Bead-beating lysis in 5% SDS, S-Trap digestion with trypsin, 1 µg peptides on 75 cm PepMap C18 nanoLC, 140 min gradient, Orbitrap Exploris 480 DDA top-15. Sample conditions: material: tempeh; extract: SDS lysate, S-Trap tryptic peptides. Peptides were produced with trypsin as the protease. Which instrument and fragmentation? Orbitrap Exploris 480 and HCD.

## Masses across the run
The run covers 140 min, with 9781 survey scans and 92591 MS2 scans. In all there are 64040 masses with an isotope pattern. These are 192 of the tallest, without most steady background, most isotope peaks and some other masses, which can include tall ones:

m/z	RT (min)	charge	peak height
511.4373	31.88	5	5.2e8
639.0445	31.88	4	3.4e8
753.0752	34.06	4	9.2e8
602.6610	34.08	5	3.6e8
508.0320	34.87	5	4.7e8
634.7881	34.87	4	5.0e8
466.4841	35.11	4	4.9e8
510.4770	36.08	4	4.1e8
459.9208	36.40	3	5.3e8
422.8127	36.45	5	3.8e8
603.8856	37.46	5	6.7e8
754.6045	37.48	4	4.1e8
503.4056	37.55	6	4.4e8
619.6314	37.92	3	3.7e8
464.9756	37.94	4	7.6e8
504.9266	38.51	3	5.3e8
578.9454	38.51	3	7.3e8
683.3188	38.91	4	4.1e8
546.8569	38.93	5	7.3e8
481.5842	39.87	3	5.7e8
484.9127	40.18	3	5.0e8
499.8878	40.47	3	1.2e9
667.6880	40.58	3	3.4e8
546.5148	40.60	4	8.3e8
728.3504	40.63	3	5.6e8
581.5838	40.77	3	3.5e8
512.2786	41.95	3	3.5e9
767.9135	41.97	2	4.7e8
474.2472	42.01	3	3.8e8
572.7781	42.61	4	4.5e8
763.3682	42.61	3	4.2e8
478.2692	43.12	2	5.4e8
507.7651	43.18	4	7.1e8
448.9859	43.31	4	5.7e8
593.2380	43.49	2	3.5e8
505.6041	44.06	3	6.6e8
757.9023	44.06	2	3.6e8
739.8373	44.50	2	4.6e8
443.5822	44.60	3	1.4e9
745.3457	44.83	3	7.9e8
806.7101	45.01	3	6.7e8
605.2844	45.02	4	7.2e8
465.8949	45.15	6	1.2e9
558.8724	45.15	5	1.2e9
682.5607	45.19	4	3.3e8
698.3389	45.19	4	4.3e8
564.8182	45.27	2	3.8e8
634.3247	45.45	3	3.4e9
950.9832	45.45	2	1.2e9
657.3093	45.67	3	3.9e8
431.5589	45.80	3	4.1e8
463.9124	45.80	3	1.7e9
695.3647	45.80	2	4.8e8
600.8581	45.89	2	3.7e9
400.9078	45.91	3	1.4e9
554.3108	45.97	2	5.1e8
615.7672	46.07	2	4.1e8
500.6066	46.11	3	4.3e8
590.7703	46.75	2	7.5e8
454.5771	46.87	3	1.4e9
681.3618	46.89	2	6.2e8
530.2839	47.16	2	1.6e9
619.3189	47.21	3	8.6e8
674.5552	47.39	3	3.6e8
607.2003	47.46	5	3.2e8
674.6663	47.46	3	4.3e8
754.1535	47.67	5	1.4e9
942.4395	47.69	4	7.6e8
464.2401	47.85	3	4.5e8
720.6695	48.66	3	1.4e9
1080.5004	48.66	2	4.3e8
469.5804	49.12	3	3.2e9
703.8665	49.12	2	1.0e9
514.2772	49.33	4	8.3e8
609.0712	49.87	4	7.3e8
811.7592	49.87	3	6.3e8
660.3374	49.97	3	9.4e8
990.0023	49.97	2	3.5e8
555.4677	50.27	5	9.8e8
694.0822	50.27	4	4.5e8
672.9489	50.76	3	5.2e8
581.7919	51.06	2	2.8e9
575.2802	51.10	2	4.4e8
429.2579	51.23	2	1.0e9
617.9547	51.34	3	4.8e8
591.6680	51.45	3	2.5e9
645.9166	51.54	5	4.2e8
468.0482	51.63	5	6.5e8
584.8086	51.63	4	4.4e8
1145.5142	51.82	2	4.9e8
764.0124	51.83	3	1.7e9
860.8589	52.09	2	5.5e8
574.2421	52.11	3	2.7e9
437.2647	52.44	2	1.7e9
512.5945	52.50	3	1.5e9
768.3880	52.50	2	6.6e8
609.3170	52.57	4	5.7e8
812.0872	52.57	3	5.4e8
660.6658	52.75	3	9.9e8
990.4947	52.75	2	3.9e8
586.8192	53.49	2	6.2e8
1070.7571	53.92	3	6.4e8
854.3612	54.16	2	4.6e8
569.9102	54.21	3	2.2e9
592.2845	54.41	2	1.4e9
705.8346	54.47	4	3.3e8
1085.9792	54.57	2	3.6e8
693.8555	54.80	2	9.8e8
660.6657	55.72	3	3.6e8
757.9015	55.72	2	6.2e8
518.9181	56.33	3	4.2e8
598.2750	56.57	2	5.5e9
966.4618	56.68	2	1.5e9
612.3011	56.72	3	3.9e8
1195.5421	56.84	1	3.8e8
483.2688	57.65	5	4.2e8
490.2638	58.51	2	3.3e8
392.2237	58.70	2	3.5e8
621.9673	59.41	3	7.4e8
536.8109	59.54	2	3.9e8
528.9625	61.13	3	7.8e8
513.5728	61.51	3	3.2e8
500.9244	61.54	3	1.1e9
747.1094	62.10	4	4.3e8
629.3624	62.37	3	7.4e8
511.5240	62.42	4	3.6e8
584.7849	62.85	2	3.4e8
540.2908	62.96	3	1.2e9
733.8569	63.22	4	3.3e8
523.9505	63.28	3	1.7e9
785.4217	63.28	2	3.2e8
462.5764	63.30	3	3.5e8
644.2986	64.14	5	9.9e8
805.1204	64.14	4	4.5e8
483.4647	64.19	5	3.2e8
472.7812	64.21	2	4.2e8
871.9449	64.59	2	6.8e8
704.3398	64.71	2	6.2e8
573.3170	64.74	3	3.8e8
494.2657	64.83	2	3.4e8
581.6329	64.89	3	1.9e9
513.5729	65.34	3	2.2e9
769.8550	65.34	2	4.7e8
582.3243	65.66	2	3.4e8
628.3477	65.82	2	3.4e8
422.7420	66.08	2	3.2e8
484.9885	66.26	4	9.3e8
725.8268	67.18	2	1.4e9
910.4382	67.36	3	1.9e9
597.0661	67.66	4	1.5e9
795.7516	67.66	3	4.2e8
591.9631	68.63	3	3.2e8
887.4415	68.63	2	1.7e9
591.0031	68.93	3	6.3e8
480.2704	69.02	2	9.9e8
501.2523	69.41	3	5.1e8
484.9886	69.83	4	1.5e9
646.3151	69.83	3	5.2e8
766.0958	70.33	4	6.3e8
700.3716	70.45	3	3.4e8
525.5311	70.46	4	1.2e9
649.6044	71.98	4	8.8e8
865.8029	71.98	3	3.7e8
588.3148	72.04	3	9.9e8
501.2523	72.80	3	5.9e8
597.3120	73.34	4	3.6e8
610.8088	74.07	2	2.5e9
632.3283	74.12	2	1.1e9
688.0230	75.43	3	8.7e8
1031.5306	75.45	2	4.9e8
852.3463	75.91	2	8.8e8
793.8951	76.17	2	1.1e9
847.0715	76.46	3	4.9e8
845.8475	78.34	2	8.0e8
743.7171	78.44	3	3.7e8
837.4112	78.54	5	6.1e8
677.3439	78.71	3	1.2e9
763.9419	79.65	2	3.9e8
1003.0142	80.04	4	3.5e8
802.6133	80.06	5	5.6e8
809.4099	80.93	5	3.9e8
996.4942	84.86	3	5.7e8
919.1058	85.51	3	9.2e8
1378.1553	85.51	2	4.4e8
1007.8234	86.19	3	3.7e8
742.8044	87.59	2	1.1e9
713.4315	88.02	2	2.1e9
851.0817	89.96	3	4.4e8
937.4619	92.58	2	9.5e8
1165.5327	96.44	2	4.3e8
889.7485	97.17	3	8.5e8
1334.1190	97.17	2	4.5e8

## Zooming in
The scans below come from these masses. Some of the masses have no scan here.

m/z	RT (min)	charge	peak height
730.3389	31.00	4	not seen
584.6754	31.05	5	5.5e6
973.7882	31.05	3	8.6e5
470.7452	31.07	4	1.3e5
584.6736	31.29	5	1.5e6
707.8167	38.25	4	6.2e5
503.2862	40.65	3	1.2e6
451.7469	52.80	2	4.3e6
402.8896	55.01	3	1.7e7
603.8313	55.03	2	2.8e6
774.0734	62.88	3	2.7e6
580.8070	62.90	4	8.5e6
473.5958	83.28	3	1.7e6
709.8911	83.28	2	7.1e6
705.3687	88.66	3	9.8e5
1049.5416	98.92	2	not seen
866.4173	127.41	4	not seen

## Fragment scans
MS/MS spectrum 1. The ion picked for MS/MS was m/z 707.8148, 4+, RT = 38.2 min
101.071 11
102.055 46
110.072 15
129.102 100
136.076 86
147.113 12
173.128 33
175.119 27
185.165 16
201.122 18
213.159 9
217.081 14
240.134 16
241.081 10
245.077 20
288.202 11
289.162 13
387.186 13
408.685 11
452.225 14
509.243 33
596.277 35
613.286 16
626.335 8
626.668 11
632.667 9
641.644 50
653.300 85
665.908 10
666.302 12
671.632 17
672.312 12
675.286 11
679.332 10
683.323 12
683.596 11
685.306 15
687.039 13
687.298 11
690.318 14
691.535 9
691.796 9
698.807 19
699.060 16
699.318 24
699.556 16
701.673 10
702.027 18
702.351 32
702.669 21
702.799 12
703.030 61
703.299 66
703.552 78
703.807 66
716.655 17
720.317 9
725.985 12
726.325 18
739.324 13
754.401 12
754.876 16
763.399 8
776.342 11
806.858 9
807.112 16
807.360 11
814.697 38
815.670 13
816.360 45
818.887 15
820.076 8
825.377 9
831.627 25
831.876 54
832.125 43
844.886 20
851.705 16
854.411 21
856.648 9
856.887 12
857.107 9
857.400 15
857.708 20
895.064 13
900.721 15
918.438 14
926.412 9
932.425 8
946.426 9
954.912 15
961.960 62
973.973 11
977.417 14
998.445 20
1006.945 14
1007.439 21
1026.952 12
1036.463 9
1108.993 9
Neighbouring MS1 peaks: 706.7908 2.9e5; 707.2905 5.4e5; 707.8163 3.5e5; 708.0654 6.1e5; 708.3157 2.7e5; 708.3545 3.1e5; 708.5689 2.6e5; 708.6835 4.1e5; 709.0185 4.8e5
Suggested sequence: KEEPEYGSGYGGRKEESEYGSGYGGR - 99%
Marked peaks:
Imm-E	102.06
Imm-Y	136.08
y1	175.12
b2-H2O	240.13
y3	289.16
b3	387.19
y8(2+)	408.69
y4	452.23
y5	509.24
y6	596.28
b5	613.29
y7	653.30
b18(3+)	671.63
precursor-NH3(4+)	703.55
precursor-NH3(4+) iso1	703.81
b19(3+)	725.99
b19(3+) iso1	726.33
y21(3+)	739.32
b6	776.34
y15-H2O(2+)	807.36
y23(3+)	814.70
y8	816.36
b15-H2O(2+)	825.38
y16(2+)	844.89
y24(3+)	857.71
y25(3+)	900.72
y17(2+)	926.41
y18-NH3(2+)	946.43
y18(2+)	954.91
b9	977.42
y19(2+)	998.45
b18(2+)	1006.95
b18(2+) iso1	1007.44
y20(2+)	1026.95

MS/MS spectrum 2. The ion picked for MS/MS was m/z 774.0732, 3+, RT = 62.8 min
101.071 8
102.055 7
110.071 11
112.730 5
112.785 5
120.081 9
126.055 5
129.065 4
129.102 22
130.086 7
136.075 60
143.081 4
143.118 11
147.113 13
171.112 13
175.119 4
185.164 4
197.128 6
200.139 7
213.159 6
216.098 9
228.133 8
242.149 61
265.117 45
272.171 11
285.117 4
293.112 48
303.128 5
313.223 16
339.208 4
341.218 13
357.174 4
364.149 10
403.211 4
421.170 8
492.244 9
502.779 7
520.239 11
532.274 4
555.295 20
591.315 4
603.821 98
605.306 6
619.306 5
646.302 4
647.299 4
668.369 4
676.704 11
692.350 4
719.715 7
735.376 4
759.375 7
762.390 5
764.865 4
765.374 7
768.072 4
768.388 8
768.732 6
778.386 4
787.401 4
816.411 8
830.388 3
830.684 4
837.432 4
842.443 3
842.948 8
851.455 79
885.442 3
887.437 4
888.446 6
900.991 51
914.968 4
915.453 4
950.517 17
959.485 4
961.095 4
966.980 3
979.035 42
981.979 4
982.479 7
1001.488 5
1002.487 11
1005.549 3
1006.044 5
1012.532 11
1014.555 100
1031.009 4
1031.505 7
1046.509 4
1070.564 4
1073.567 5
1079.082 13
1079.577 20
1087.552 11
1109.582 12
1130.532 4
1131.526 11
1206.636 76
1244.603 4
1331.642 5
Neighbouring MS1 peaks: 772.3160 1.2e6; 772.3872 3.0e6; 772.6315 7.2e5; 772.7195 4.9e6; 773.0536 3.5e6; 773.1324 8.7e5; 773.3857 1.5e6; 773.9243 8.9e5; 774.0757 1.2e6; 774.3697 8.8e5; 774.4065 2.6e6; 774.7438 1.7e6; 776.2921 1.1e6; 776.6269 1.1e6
Suggested sequence: YEAGVVPPARFEAPRYEAGIK - 99%
Marked peaks:
internal AG-CO	101.07
Imm-E	102.06
Imm-F	120.08
internal AG	129.07
y1-H2O	129.10
y1-NH3	130.09
Imm-Y	136.08
internal GI-CO	143.12
y1	147.11
internal GI	171.11
internal VP	197.13
internal AGV	228.13
internal AGI	242.15
a2	265.12
b2	293.11
internal EAGV	357.17
b3	364.15
b4	421.17
a5	492.24
y9(2+)	502.78
b5	520.24
a6	591.32
b6	619.31
y19(3+)	676.70
y20(3+)	719.72
precursor-H2O(3+)	768.07
y15-H2O(2+)	842.44
y15-NH3(2+)	842.95
y15(2+)	851.46
y16(2+)	900.99
y17(2+)	950.52
b17(2+)	966.98
y18(2+)	979.04
y19-H2O(2+)	1005.55
y19-NH3(2+)	1006.04
y19(2+)	1014.56
b19(2+)	1031.01
b19(2+) iso1	1031.51
y20-NH3(2+)	1070.56
y20(2+)	1079.08
y20(2+) iso1	1079.58
b20(2+)	1087.55

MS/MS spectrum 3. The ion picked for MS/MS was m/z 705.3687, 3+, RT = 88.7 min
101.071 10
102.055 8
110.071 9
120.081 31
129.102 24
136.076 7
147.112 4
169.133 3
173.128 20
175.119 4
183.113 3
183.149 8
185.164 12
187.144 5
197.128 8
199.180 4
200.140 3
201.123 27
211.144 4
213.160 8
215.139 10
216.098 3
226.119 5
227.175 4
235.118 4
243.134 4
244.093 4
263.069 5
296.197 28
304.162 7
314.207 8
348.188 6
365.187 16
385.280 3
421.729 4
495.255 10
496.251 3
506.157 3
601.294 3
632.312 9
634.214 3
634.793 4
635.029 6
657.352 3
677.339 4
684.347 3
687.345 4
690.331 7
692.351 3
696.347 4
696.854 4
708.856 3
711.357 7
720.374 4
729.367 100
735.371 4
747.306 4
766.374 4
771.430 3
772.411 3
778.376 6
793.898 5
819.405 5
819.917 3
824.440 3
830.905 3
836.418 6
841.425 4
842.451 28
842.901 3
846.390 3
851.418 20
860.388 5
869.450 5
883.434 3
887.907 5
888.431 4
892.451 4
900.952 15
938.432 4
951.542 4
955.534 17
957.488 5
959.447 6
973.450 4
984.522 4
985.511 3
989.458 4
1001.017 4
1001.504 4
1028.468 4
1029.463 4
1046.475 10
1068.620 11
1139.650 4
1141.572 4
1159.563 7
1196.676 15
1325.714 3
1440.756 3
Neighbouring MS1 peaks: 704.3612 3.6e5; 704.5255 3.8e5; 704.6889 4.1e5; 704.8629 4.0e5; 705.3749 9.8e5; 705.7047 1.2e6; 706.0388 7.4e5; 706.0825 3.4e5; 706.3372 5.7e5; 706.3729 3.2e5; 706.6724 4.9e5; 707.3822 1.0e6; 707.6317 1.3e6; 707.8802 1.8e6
Suggested sequence: LSIVDM(ox)NEGALLLPHFNSK - 99%
Marked peaks:
Imm-E	102.06
Imm-H	110.07
Imm-F	120.08
y1-H2O	129.10
y1	147.11
a2	173.13
b2-H2O	183.11
internal LP-CO	183.15
internal IV-CO	185.16
internal LL-CO	199.18
b2	201.12
internal LP	211.14
internal IV	213.16
internal NE-CO	216.10
internal LL	227.18
internal PH	235.12
internal NE	244.09
internal DM(ox)	263.07
b3-H2O	296.20
b3	314.21
y3	348.19
y6(2+)	365.19
y7(2+)	421.73
y4	495.26
internal DM(ox)NE	506.16
y5	632.31
y6-H2O	711.36
y13(2+)	720.37
y6	729.37
y14(2+)	793.90
y7-H2O	824.44
y7	842.45
y15-NH3(2+)	842.90
y15(2+)	851.42
y16(2+)	900.95
y8	955.53
y17(2+)	957.49
y18(2+)	1001.02
b10-H2O	1028.47
b10-NH3	1029.46
b10	1046.48
y9	1068.62
y10	1139.65
b11	1159.56
y11	1196.68
y12	1325.71

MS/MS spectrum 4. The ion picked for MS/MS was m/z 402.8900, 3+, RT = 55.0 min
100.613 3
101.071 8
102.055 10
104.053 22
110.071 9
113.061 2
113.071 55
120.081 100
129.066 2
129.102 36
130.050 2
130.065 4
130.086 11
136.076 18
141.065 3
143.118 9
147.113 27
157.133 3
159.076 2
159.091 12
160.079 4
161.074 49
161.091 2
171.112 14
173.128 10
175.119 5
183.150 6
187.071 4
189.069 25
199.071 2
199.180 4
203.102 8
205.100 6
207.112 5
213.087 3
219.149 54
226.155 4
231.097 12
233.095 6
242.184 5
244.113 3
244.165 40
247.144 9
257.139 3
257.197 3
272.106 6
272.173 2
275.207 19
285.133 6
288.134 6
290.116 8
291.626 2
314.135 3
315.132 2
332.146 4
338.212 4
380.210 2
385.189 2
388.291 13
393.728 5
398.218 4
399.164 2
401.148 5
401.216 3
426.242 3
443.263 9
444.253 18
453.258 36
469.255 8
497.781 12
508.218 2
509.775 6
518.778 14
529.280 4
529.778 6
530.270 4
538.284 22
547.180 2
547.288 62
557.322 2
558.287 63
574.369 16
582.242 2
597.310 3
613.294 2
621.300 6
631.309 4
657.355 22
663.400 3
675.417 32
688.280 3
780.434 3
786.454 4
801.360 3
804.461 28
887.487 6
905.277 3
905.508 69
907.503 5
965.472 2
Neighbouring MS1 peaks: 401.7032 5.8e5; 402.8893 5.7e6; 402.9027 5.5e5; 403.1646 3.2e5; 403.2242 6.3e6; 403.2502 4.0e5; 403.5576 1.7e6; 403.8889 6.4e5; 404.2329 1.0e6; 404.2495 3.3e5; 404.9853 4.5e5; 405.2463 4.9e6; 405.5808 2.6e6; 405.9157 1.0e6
Suggested sequence: IGMTETWLKK - 99%
Marked peaks:
Imm-E	102.06
Imm-M	104.05
y1-H2O	129.10
y1-NH3	130.09
a2	143.12
y1	147.11
Imm-W	159.09
b2	171.11
y2-H2O	257.20
internal GMT-H2O	272.11
y2	275.21
internal GMT	290.12
internal TET-H2O	314.14
internal TET	332.15
y5(2+)	338.21
b4-H2O	385.19
y3	388.29
y6-H2O(2+)	393.73
internal TWL	401.22
y7-H2O(2+)	444.25
y7(2+)	453.26
y8-H2O(2+)	509.78
y8(2+)	518.78
y9-H2O(2+)	538.28
y9(2+)	547.29
y4	574.37
y5	675.42
y6-H2O	786.45
b7-H2O	801.36
y6	804.46
y7	905.51

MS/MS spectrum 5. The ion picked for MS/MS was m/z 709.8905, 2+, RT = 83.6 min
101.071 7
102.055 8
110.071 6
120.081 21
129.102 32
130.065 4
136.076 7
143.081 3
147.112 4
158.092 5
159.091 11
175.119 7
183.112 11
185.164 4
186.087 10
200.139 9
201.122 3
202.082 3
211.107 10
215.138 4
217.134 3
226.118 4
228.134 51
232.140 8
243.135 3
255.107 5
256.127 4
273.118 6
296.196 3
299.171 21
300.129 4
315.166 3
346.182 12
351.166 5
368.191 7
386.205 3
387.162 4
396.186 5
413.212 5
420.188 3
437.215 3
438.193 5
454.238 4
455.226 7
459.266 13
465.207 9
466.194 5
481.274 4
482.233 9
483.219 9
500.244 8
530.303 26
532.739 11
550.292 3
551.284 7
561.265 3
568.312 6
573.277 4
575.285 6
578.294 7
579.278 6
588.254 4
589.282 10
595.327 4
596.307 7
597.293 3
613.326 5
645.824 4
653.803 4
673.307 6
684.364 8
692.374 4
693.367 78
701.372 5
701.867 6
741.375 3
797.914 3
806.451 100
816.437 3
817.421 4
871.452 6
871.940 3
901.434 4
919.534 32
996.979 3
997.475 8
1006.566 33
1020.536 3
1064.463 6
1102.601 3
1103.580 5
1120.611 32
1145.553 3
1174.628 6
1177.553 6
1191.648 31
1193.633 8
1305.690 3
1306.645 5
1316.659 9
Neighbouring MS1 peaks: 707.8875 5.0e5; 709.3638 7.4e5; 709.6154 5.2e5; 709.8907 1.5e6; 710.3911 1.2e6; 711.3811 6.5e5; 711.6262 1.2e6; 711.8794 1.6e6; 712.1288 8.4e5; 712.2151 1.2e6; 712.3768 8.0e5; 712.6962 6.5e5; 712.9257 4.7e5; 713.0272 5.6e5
Suggested sequence: LNANSIIYALNGR - 99%
Marked peaks:
Imm-Y	136.08
y1-NH3	158.09
y1	175.12
internal SI-H2O	183.11
internal NA	186.09
a2	200.14
internal SI	201.12
internal NS	202.08
b2-NH3	211.11
b2	228.13
y2	232.14
internal ANS-H2O	255.11
internal ANS	273.12
b3	299.17
internal NAN	300.13
internal NSI	315.17
y3	346.18
internal ANSI	386.21
internal NANS	387.16
b4-NH3	396.19
b4	413.21
y4	459.27
b5-H2O	482.23
b5-NH3	483.22
b5	500.24
y5	530.30
b6-NH3	596.31
b6	613.33
y6	693.37
precursor-NH3(2+)	701.37
precursor-NH3(2+) iso1	701.87
y7	806.45
y8	919.53
y9	1006.57
y10-H2O	1102.60
y10-NH3	1103.58
y10	1120.61
y11-NH3	1174.63
y11	1191.65
y12	1305.69

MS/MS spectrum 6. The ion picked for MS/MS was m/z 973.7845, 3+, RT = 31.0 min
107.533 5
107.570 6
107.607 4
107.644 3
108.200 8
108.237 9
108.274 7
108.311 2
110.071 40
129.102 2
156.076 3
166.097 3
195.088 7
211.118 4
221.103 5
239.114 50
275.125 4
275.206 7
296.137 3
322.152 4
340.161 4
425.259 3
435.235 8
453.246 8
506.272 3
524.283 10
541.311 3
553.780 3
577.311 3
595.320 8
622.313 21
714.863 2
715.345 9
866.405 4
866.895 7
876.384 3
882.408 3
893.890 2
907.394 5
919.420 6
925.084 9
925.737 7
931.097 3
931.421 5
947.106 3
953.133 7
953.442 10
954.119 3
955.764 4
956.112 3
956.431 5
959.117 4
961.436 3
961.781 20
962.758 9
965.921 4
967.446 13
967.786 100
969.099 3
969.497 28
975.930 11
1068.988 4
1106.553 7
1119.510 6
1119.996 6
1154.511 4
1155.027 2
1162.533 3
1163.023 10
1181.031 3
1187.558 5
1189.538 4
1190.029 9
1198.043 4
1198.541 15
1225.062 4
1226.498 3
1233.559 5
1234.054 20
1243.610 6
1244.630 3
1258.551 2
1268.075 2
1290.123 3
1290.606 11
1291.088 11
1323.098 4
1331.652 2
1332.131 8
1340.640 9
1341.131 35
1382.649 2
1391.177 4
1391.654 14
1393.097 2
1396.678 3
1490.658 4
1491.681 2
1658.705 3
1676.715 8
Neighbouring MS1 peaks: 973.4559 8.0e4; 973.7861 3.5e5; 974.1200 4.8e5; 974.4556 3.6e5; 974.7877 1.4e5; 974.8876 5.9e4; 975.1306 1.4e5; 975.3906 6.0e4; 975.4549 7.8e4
Suggested sequence: HTTIAASTSTTDTSDAN(deam)HHPTTEHEKK - 95%
Marked peaks:
Imm-H	110.07
y1-H2O	129.10
a2	211.12
b2-H2O	221.10
b2	239.11
internal HH	275.13
y2	275.21
b3-H2O	322.15
b3	340.16
b4-H2O	435.24
b4	453.25
b5-H2O	506.27
b5	524.28
y4	541.31
y9(2+)	553.78
b6-H2O	577.31
b6	595.32
y10(2+)	622.31
y12(2+)	715.35
y15(2+)	866.90
b18(2+)	907.39
y17-H2O(2+)	965.92
precursor-H2O(3+)	967.79
y8	969.50
b19(2+)	975.93
y19(2+)	1068.99
y9	1106.55
y20(2+)	1119.51
y21-NH3(2+)	1154.51
y21(2+)	1163.02
b23-H2O(2+)	1181.03
b12	1187.56
y22-H2O(2+)	1189.54
b23(2+)	1190.03
y22(2+)	1198.54
y23-H2O(2+)	1225.06
y23(2+)	1234.05
y10	1243.61
b24(2+)	1258.55
y24(2+)	1290.61
y25-H2O(2+)	1332.13
y11-H2O	1340.64
y25(2+)	1341.13
y26-H2O(2+)	1382.65
y26(2+)	1391.65
b15	1490.66
b17-H2O	1658.71
b17	1676.72

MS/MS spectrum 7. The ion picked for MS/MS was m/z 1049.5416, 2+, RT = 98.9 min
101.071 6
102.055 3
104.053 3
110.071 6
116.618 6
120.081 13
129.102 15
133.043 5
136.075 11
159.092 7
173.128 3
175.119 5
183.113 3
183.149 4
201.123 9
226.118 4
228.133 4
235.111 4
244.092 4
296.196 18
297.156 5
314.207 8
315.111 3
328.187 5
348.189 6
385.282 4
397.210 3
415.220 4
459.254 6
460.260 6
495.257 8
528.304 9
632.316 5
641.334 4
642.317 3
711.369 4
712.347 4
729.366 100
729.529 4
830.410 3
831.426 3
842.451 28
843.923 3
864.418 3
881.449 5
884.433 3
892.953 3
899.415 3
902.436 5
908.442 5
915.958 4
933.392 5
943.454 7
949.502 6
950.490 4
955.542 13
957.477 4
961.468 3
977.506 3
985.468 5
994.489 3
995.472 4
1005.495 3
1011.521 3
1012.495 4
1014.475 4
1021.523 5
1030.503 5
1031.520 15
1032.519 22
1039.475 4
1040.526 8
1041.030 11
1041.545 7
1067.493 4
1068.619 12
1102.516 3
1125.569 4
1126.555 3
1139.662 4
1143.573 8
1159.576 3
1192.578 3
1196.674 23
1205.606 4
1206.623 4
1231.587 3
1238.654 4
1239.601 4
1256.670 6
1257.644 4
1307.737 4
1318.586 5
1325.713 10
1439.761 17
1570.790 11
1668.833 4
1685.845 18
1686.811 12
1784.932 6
Against scan 3, this peptide measures about 16.02 Da lighter. Shared peaks include scan 3's y5, y6, y7, y8, y9, y10, y11 and y12. Shifted by that mass, divided by the ion's charge: that scan's y16(2+) to 892.95, y17(2+) to 949.50.
Suggested sequence: LSIVDMNEGALLLPHFNSK - 90%
Marked peaks:
Imm-E	102.06
Imm-M	104.05
Imm-H	110.07
Imm-F	120.08
y1-H2O	129.10
a2	173.13
b2-H2O	183.11
b2	201.12
internal NE	244.09
b3-H2O	296.20
b3	314.21
internal IVD	328.19
y3	348.19
internal SIVD	415.22
y4	495.26
b5	528.30
y5	632.32
b6-H2O	641.33
y6-H2O	711.37
y6-NH3	712.35
y6	729.37
y7	842.45
b8-H2O	884.43
y16(2+)	892.95
b8	902.44
y17(2+)	949.50
y8	955.54
b10-H2O	1012.50
b10	1030.50
precursor-NH3(2+)	1041.03
y9	1068.62
b11-H2O	1125.57
b11-NH3	1126.56
y10	1139.66
b11	1143.57
y11	1196.67
b12-H2O	1238.65
b12	1256.67
y12	1325.71
y13	1439.76
y14	1570.79
y15-NH3	1668.83
y15	1685.85
y16	1784.93

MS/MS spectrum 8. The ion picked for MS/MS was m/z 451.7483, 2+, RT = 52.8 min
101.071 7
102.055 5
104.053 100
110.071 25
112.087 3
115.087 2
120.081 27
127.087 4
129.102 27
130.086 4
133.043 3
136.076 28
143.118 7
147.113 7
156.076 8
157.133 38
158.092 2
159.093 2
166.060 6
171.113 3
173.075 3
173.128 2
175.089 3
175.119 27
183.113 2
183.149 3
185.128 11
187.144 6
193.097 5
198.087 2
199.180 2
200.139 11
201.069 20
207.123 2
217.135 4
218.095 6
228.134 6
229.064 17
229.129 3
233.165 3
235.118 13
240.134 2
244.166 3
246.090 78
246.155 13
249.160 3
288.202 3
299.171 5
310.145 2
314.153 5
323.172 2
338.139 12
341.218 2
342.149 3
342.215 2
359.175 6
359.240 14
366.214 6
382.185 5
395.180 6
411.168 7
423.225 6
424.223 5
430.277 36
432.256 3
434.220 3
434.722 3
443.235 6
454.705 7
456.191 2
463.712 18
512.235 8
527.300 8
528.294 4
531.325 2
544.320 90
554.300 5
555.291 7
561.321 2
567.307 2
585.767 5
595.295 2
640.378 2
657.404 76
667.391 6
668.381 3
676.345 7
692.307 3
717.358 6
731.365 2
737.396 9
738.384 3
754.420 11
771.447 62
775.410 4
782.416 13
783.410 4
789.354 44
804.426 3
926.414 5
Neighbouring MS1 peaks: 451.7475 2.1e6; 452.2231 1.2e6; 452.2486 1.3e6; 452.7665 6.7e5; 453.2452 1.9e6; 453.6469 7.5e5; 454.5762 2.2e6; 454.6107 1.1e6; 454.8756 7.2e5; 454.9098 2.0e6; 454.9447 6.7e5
Suggested sequence: MNINALAR - 99%
Marked peaks:
Imm-M	104.05
Imm-R-NH3	112.09
internal AL-CO	157.13
y1-NH3	158.09
y1	175.12
internal AL	185.13
internal NI-CO	200.14
a2	218.10
internal NI	228.13
b2-NH3	229.06
y2-NH3	229.13
b2	246.09
y2	246.16
internal INA	299.17
b3-NH3	342.15
y3-NH3	342.22
b3	359.18
y3	359.24
y4	430.28
precursor-NH3(2+)	443.24
b4-NH3	456.19
y5	544.32
y6-NH3	640.38
y6	657.40
y7-NH3	754.42
y7	771.45

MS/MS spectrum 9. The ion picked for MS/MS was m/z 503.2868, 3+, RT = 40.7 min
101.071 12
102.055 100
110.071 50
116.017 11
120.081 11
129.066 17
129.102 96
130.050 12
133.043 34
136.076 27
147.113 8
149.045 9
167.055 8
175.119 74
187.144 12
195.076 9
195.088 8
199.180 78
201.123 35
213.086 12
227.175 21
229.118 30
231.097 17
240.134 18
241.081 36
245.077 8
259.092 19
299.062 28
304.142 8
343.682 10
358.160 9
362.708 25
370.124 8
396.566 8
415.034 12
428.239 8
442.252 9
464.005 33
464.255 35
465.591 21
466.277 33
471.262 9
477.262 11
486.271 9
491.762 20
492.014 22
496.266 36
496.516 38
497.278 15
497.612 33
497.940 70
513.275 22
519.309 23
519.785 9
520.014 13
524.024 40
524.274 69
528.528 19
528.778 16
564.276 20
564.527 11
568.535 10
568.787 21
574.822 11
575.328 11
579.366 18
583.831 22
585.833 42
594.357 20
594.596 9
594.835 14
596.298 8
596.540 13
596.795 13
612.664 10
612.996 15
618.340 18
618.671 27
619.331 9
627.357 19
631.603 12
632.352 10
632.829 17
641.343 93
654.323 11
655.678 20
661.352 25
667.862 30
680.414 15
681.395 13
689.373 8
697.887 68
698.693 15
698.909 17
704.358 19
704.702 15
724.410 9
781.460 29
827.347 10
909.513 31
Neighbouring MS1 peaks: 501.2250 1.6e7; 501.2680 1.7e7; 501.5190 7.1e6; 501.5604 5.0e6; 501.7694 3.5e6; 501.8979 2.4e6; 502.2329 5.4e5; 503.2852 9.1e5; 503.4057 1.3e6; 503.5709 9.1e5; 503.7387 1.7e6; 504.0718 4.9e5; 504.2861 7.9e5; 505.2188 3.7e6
Suggested sequence: LLDEKQTTIYKR - 99%
Marked peaks:
Imm-Q	101.07
Imm-E	102.06
Imm-Y	136.08
y1	175.12
a2	199.18
b2	227.18
internal LDE	358.16
y11(3+)	465.59
y3	466.28
precursor-H2O(3+)	497.28
precursor-NH3(3+)	497.61
b9-NH3(2+)	513.28
y8(2+)	519.31
y9-H2O(2+)	574.82
y9-H2O(2+) iso1	575.33
y4	579.37
y9(2+)	583.83
y10-NH3(2+)	632.83
y10(2+)	641.34
y5	680.41
y11-NH3(2+)	689.37
y11(2+)	697.89
y6	781.46
y7	909.51

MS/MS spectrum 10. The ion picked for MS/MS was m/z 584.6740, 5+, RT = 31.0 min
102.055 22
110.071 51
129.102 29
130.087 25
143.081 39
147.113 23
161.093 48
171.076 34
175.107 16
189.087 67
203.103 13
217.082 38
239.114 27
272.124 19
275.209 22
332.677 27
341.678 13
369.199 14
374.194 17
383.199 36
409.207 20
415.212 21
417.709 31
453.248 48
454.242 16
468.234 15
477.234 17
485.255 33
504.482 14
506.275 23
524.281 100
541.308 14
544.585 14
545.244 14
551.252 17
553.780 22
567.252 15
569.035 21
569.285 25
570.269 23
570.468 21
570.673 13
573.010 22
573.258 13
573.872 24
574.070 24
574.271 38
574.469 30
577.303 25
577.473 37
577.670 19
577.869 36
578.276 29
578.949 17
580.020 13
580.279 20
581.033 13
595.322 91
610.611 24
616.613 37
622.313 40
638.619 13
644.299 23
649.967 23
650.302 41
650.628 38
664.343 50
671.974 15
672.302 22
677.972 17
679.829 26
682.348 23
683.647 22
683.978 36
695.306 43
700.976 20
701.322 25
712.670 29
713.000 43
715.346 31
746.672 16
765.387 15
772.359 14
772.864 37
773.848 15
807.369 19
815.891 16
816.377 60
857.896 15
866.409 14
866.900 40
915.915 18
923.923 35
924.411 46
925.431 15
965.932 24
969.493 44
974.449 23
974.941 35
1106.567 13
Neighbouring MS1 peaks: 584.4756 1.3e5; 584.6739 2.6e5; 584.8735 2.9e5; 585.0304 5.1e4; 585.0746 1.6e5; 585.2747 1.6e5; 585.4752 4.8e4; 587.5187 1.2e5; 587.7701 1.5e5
The same neutral mass as scan 6, at another charge and at about the same time. Recurring here: that scan's y2, y4, y8, y9, y9(2+), y10(2+), y12(2+) and y15(2+).
Suggested sequence: HTTIAASTSTTDTSDAN(deam)HHPTTEHEKK - 98%
Marked peaks:
Imm-E	102.06
Imm-H	110.07
y1-H2O	129.10
y1-NH3	130.09
internal AA	143.08
y1	147.11
internal ST-CO	161.09
internal ST-H2O	171.08
internal TT-CO	175.11
internal ST	189.09
internal TT	203.10
internal TD	217.08
b2	239.11
y2	275.21
b7-H2O(2+)	332.68
b7(2+)	341.68
b8-H2O(2+)	383.20
y10(3+)	415.21
b4	453.25
y12(3+)	477.23
y8(2+)	485.26
b5-H2O	506.28
b5	524.28
y4	541.31
y14(3+)	544.59
y9(2+)	553.78
b6-H2O	577.30
y15(3+)	578.28
b6	595.32
y16(3+)	616.61
y10(2+)	622.31
y17(3+)	650.30
b7-H2O	664.34
y11(2+)	679.83
b7	682.35
y18(3+)	683.98
internal PTTEHE	695.31
y19(3+)	713.00
y12(2+)	715.35
y20(3+)	746.67
b8-H2O	765.39
b16-H2O(2+)	772.36
y13(2+)	772.86
y14-H2O(2+)	807.37
y14(2+)	816.38
y15-H2O(2+)	857.90
y15(2+)	866.90
y16-NH3(2+)	915.92
y16(2+)	924.41
y17-H2O(2+)	965.93
y8	969.49
y17(2+)	974.94
y9	1106.57

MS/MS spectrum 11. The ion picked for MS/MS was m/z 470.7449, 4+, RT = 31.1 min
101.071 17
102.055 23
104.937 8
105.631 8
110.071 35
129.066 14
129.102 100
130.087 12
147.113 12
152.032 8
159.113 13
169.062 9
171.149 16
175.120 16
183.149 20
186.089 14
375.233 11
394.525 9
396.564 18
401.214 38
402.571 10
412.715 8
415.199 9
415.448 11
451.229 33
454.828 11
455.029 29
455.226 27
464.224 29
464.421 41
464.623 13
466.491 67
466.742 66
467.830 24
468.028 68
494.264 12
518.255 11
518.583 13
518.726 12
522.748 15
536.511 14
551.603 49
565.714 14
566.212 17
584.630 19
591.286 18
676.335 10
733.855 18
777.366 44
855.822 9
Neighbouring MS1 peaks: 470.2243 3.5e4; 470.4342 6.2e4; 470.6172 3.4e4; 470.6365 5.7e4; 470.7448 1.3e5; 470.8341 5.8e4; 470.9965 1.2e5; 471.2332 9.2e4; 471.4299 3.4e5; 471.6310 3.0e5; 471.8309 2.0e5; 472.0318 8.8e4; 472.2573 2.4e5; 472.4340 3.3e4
Suggested sequence: KVVSDAVHKREDDPER - 99%
Marked peaks:
Imm-E	102.06
Imm-H	110.07
y1	175.12
y9(3+)	394.53
y3	401.21
y11(3+)	451.23
precursor-NH3(4+)	466.49
precursor-NH3(4+) iso1	466.74
y13(3+)	518.58
y8(2+)	522.75
y14(3+)	551.60
y15(3+)	584.63
y9(2+)	591.29
y11(2+)	676.34
y12(2+)	733.86
y13(2+)	777.37

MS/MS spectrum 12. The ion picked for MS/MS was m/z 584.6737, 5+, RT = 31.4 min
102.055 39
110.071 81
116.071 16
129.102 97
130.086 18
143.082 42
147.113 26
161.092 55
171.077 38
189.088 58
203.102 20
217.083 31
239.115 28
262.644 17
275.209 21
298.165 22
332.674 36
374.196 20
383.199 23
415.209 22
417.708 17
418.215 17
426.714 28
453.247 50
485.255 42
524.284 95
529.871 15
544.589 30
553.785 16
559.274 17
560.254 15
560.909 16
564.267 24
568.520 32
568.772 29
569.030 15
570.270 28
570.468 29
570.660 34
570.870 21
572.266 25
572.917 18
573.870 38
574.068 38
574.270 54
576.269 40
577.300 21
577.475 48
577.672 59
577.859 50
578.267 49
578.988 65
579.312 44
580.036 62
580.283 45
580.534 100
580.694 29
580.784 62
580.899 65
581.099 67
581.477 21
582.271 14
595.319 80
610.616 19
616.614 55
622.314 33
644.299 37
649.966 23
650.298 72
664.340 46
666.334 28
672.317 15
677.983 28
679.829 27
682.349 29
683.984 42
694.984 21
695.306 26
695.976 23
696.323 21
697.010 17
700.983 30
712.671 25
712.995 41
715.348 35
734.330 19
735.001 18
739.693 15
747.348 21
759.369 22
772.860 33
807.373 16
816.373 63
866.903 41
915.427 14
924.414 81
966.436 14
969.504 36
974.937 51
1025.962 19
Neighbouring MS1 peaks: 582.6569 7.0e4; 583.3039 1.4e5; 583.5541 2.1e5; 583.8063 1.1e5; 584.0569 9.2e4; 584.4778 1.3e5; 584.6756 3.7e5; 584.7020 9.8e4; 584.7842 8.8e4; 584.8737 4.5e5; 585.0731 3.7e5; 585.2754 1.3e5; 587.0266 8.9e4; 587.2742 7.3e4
The same neutral mass as scan 6, in a different charge state and at about the same time. Shared peaks include scan 6's b5, b6, y2, y8, y9(2+), y10(2+), y12(2+) and y15(2+).
Suggested sequence: HTTIAASTSTTDTSDAN(deam)HHPTTEHEKK - 98%
Marked peaks:
Imm-E	102.06
Imm-H	110.07
y1-H2O	129.10
y1-NH3	130.09
internal AA	143.08
y1	147.11
internal ST-CO	161.09
internal ST-H2O	171.08
internal ST	189.09
internal TT	203.10
internal TD	217.08
b2	239.12
b5(2+)	262.64
y2	275.21
b6(2+)	298.17
b7-H2O(2+)	332.67
b8-H2O(2+)	383.20
y10(3+)	415.21
b9-H2O(2+)	426.71
b4	453.25
y8(2+)	485.26
b5	524.28
y14(3+)	544.59
y9(2+)	553.79
y15(3+)	578.27
b6	595.32
y16(3+)	616.61
y10(2+)	622.31
y17(3+)	650.30
b7-H2O	664.34
y11(2+)	679.83
b7	682.35
y18(3+)	683.98
internal PTTEHE	695.31
y19(3+)	713.00
y12(2+)	715.35
y13(2+)	772.86
y14-H2O(2+)	807.37
y14(2+)	816.37
y15(2+)	866.90
y16(2+)	924.41
y8	969.50
y17(2+)	974.94

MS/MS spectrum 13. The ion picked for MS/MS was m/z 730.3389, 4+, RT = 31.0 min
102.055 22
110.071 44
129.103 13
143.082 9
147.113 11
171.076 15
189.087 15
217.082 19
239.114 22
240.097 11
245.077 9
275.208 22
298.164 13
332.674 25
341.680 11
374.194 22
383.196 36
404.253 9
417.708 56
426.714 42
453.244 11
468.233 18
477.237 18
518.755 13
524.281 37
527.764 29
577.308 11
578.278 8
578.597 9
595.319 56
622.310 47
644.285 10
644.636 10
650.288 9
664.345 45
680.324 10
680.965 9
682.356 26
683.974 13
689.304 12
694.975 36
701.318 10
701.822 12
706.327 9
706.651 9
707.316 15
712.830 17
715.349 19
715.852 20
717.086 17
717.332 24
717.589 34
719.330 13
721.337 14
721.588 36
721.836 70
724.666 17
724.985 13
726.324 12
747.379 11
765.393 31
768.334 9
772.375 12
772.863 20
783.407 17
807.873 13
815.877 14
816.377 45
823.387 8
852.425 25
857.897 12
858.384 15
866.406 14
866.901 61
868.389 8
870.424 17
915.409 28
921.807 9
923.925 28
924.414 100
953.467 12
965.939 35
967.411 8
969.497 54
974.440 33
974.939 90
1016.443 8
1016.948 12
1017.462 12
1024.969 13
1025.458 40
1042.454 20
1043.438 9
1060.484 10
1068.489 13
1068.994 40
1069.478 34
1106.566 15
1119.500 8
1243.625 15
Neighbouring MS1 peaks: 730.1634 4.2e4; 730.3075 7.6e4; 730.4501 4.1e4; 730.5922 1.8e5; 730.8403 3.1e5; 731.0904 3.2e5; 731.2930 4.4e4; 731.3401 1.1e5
Compared with scan 6, this peptide measures about 1.01 Da lighter. The peaks in common include scan 6's b4, b5, b6, y2, y8, y9, y10 and y10(2+). Moved by the same mass, divided by the ion's charge: that scan's y15(2+) to 866.41, y19(2+) to 1068.49.
Suggested sequence: HTTIAASTSTTDTSDANHHPTTEHEKK - 99%
Marked peaks:
Imm-E	102.06
Imm-H	110.07
y1-H2O	129.10
internal AA	143.08
y1	147.11
internal ST-H2O	171.08
internal ST	189.09
internal TD	217.08
b2	239.11
y2	275.21
b6(2+)	298.16
b7-H2O(2+)	332.67
b7(2+)	341.68
b8-H2O(2+)	383.20
y3	404.25
b9-H2O(2+)	426.71
b4	453.24
b10-H2O(2+)	477.24
b5	524.28
b11-H2O(2+)	527.76
b6-H2O	577.31
b6	595.32
y10(2+)	622.31
b7-H2O	664.35
b7	682.36
y12-NH3(2+)	706.33
b8-H2O	765.39
y13(2+)	772.38
b8	783.41
y14(2+)	815.88
b9-H2O	852.43
y15-NH3(2+)	857.90
y15(2+)	866.41
b9	870.42
y16-NH3(2+)	915.41
y16(2+)	923.93
b10-H2O	953.47
y17-NH3(2+)	965.94
y8	969.50
y17(2+)	974.44
y18-NH3(2+)	1016.44
y18-NH3(2+) iso1	1016.95
y18(2+)	1024.97
y19(2+)	1068.49
y9	1106.57
y10	1243.63

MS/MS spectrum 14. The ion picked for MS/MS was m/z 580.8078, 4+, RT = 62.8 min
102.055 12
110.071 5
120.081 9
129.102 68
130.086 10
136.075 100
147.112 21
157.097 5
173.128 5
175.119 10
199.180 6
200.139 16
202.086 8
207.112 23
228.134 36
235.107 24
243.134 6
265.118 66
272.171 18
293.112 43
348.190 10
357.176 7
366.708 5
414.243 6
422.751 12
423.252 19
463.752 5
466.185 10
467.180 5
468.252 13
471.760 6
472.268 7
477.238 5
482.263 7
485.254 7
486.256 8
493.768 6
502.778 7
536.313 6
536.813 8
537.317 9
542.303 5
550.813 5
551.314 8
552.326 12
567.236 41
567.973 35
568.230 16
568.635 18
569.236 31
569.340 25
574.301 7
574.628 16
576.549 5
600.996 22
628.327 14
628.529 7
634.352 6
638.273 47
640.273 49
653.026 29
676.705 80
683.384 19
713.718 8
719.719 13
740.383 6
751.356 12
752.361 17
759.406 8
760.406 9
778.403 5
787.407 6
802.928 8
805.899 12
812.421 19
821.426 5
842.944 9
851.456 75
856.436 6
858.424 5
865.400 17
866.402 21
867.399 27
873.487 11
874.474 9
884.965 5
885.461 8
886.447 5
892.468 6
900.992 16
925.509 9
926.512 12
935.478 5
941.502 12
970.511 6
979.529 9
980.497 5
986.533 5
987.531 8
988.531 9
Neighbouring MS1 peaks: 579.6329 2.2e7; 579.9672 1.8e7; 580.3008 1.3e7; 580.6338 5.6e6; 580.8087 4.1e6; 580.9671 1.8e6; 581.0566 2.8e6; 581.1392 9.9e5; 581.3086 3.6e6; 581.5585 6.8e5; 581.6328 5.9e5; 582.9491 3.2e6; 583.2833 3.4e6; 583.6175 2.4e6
Same neutral mass as scan 2, at another charge and at about the same time. Recurring here: that scan's b2, y1, y9(2+), y15(2+), y16(2+), y19(3+) and y20(3+).
Suggested sequence: YEAGVVPPARFEAPRYEAGIK - 90%
Marked peaks:
Imm-E	102.06
Imm-F	120.08
y1-H2O	129.10
y1-NH3	130.09
Imm-Y	136.08
y1	147.11
internal AGV	228.13
a2	265.12
b2	293.11
internal EAGV	357.18
internal PARF	472.27
y9(2+)	502.78
y15(3+)	567.97
precursor-NH3(4+)	576.55
y16(3+)	601.00
y18(3+)	653.03
y19(3+)	676.71
y20(3+)	719.72
y14(2+)	802.93
b15-NH3(2+)	812.42
y15-NH3(2+)	842.94
y15(2+)	851.46
y16(2+)	900.99
y9-H2O	986.53
y9-NH3	987.53
y9-NH3 iso1	988.53
Probable co-eluting peptide: KMEKELINLATMC(cam)R (3+), giving y1 175.12, y4 567.24, y5 638.27, y6 751.36, b6 759.41, y7 865.40

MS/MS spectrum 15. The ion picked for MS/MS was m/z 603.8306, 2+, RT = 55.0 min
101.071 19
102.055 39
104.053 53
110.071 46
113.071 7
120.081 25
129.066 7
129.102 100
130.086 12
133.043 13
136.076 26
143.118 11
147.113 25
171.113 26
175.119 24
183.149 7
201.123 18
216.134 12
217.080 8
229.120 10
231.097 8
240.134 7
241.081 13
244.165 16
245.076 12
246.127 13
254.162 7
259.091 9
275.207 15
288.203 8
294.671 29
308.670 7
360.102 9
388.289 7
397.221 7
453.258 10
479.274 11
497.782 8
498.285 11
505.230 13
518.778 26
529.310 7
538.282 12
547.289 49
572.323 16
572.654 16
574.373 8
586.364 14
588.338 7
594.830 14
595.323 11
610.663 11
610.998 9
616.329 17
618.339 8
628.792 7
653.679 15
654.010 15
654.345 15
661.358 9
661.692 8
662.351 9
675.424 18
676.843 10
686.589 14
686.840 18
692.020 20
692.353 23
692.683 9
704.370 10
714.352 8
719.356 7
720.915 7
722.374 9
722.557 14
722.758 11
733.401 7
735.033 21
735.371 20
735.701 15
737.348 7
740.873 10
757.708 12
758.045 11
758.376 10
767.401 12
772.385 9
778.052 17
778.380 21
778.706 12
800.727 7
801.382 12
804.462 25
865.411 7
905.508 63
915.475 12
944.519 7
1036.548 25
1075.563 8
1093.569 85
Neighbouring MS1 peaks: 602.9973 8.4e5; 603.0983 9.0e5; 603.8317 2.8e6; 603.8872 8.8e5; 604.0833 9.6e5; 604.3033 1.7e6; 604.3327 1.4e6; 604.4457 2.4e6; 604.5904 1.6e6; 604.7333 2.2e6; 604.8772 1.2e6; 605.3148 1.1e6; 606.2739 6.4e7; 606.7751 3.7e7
The same neutral mass as scan 4, at another charge and at about the same time. The peaks in common include scan 4's y3, y4, y5, y6, y7, y7(2+), y8(2+) and y9(2+).
Suggested sequence: IGMTETWLKK - 99%
Marked peaks:
Imm-E	102.06
Imm-M	104.05
y1-H2O	129.10
y1-NH3	130.09
a2	143.12
y1	147.11
b2	171.11
y2	275.21
y3	388.29
y7(2+)	453.26
y8(2+)	518.78
internal TWLK	529.31
y9-H2O(2+)	538.28
y9(2+)	547.29
y4	574.37
precursor-H2O(2+)	594.83
precursor-NH3(2+)	595.32
y5	675.42
y6	804.46
y7	905.51
y8	1036.55
y9-H2O	1075.56
y9	1093.57

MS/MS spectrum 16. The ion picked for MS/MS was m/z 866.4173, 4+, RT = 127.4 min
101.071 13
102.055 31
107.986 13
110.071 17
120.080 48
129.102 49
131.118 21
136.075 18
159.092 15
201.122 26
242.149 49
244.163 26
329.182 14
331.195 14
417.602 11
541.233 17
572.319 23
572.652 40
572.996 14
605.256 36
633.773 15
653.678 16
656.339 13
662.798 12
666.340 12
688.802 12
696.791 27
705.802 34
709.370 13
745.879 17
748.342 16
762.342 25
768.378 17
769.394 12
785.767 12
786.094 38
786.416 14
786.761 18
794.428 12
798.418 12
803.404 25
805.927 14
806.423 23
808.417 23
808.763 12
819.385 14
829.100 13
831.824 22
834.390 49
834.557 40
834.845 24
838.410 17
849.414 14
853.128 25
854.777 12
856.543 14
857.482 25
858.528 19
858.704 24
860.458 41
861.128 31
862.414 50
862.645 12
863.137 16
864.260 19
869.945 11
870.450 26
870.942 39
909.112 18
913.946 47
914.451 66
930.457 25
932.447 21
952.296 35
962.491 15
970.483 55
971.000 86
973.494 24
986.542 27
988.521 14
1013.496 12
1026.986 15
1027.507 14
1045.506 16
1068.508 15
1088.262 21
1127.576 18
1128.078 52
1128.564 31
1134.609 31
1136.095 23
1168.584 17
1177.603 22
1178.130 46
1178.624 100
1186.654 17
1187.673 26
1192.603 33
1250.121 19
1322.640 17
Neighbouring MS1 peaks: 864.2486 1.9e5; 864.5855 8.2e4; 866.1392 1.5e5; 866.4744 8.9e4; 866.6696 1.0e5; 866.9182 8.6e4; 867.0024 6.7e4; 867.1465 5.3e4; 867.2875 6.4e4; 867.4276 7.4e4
Suggested sequence: GKHQQEEENEGGSILSGFTLEFLEHAFSVDK - 90%
Marked peaks:
Imm-Q	101.07
Imm-E	102.06
Imm-H	110.07
Imm-F	120.08
y1-H2O	129.10
b10(2+)	605.26
b11(2+)	633.77
y6	666.34
b13-H2O(2+)	696.79
b13(2+)	705.80
b14(2+)	762.34
y13(2+)	768.38
y7	803.40
b7-H2O	819.39
b16(2+)	862.41
y15(2+)	870.45
y16(2+)	913.95
y8-H2O	914.45
y8	932.45
y17(2+)	970.48
y9-H2O	1027.51
y21(2+)	1127.58
y10	1192.60

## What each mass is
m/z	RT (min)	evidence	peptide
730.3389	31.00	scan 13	HTTIAASTSTTDTSDANHHPTTEHEKK
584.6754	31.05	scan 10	HTTIAASTSTTDTSDAN(deam)HHPTTEHEKK
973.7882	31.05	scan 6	HTTIAASTSTTDTSDAN(deam)HHPTTEHEKK
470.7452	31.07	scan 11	KVVSDAVHKREDDPER
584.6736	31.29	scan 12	HTTIAASTSTTDTSDAN(deam)HHPTTEHEKK
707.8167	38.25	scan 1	KEEPEYGSGYGGRKEESEYGSGYGGR
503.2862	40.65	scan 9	LLDEKQTTIYKR
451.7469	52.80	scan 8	MNINALAR
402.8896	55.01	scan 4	IGMTETWLKK
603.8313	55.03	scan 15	IGMTETWLKK
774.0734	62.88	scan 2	YEAGVVPPARFEAPRYEAGIK
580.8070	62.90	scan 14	YEAGVVPPARFEAPRYEAGIK
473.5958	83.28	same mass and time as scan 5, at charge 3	LNANSIIYALNGR
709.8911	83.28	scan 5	LNANSIIYALNGR
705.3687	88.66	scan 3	LSIVDM(ox)NEGALLLPHFNSK
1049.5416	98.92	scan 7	LSIVDMNEGALLLPHFNSK
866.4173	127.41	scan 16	GKHQQEEENEGGSILSGFTLEFLEHAFSVDK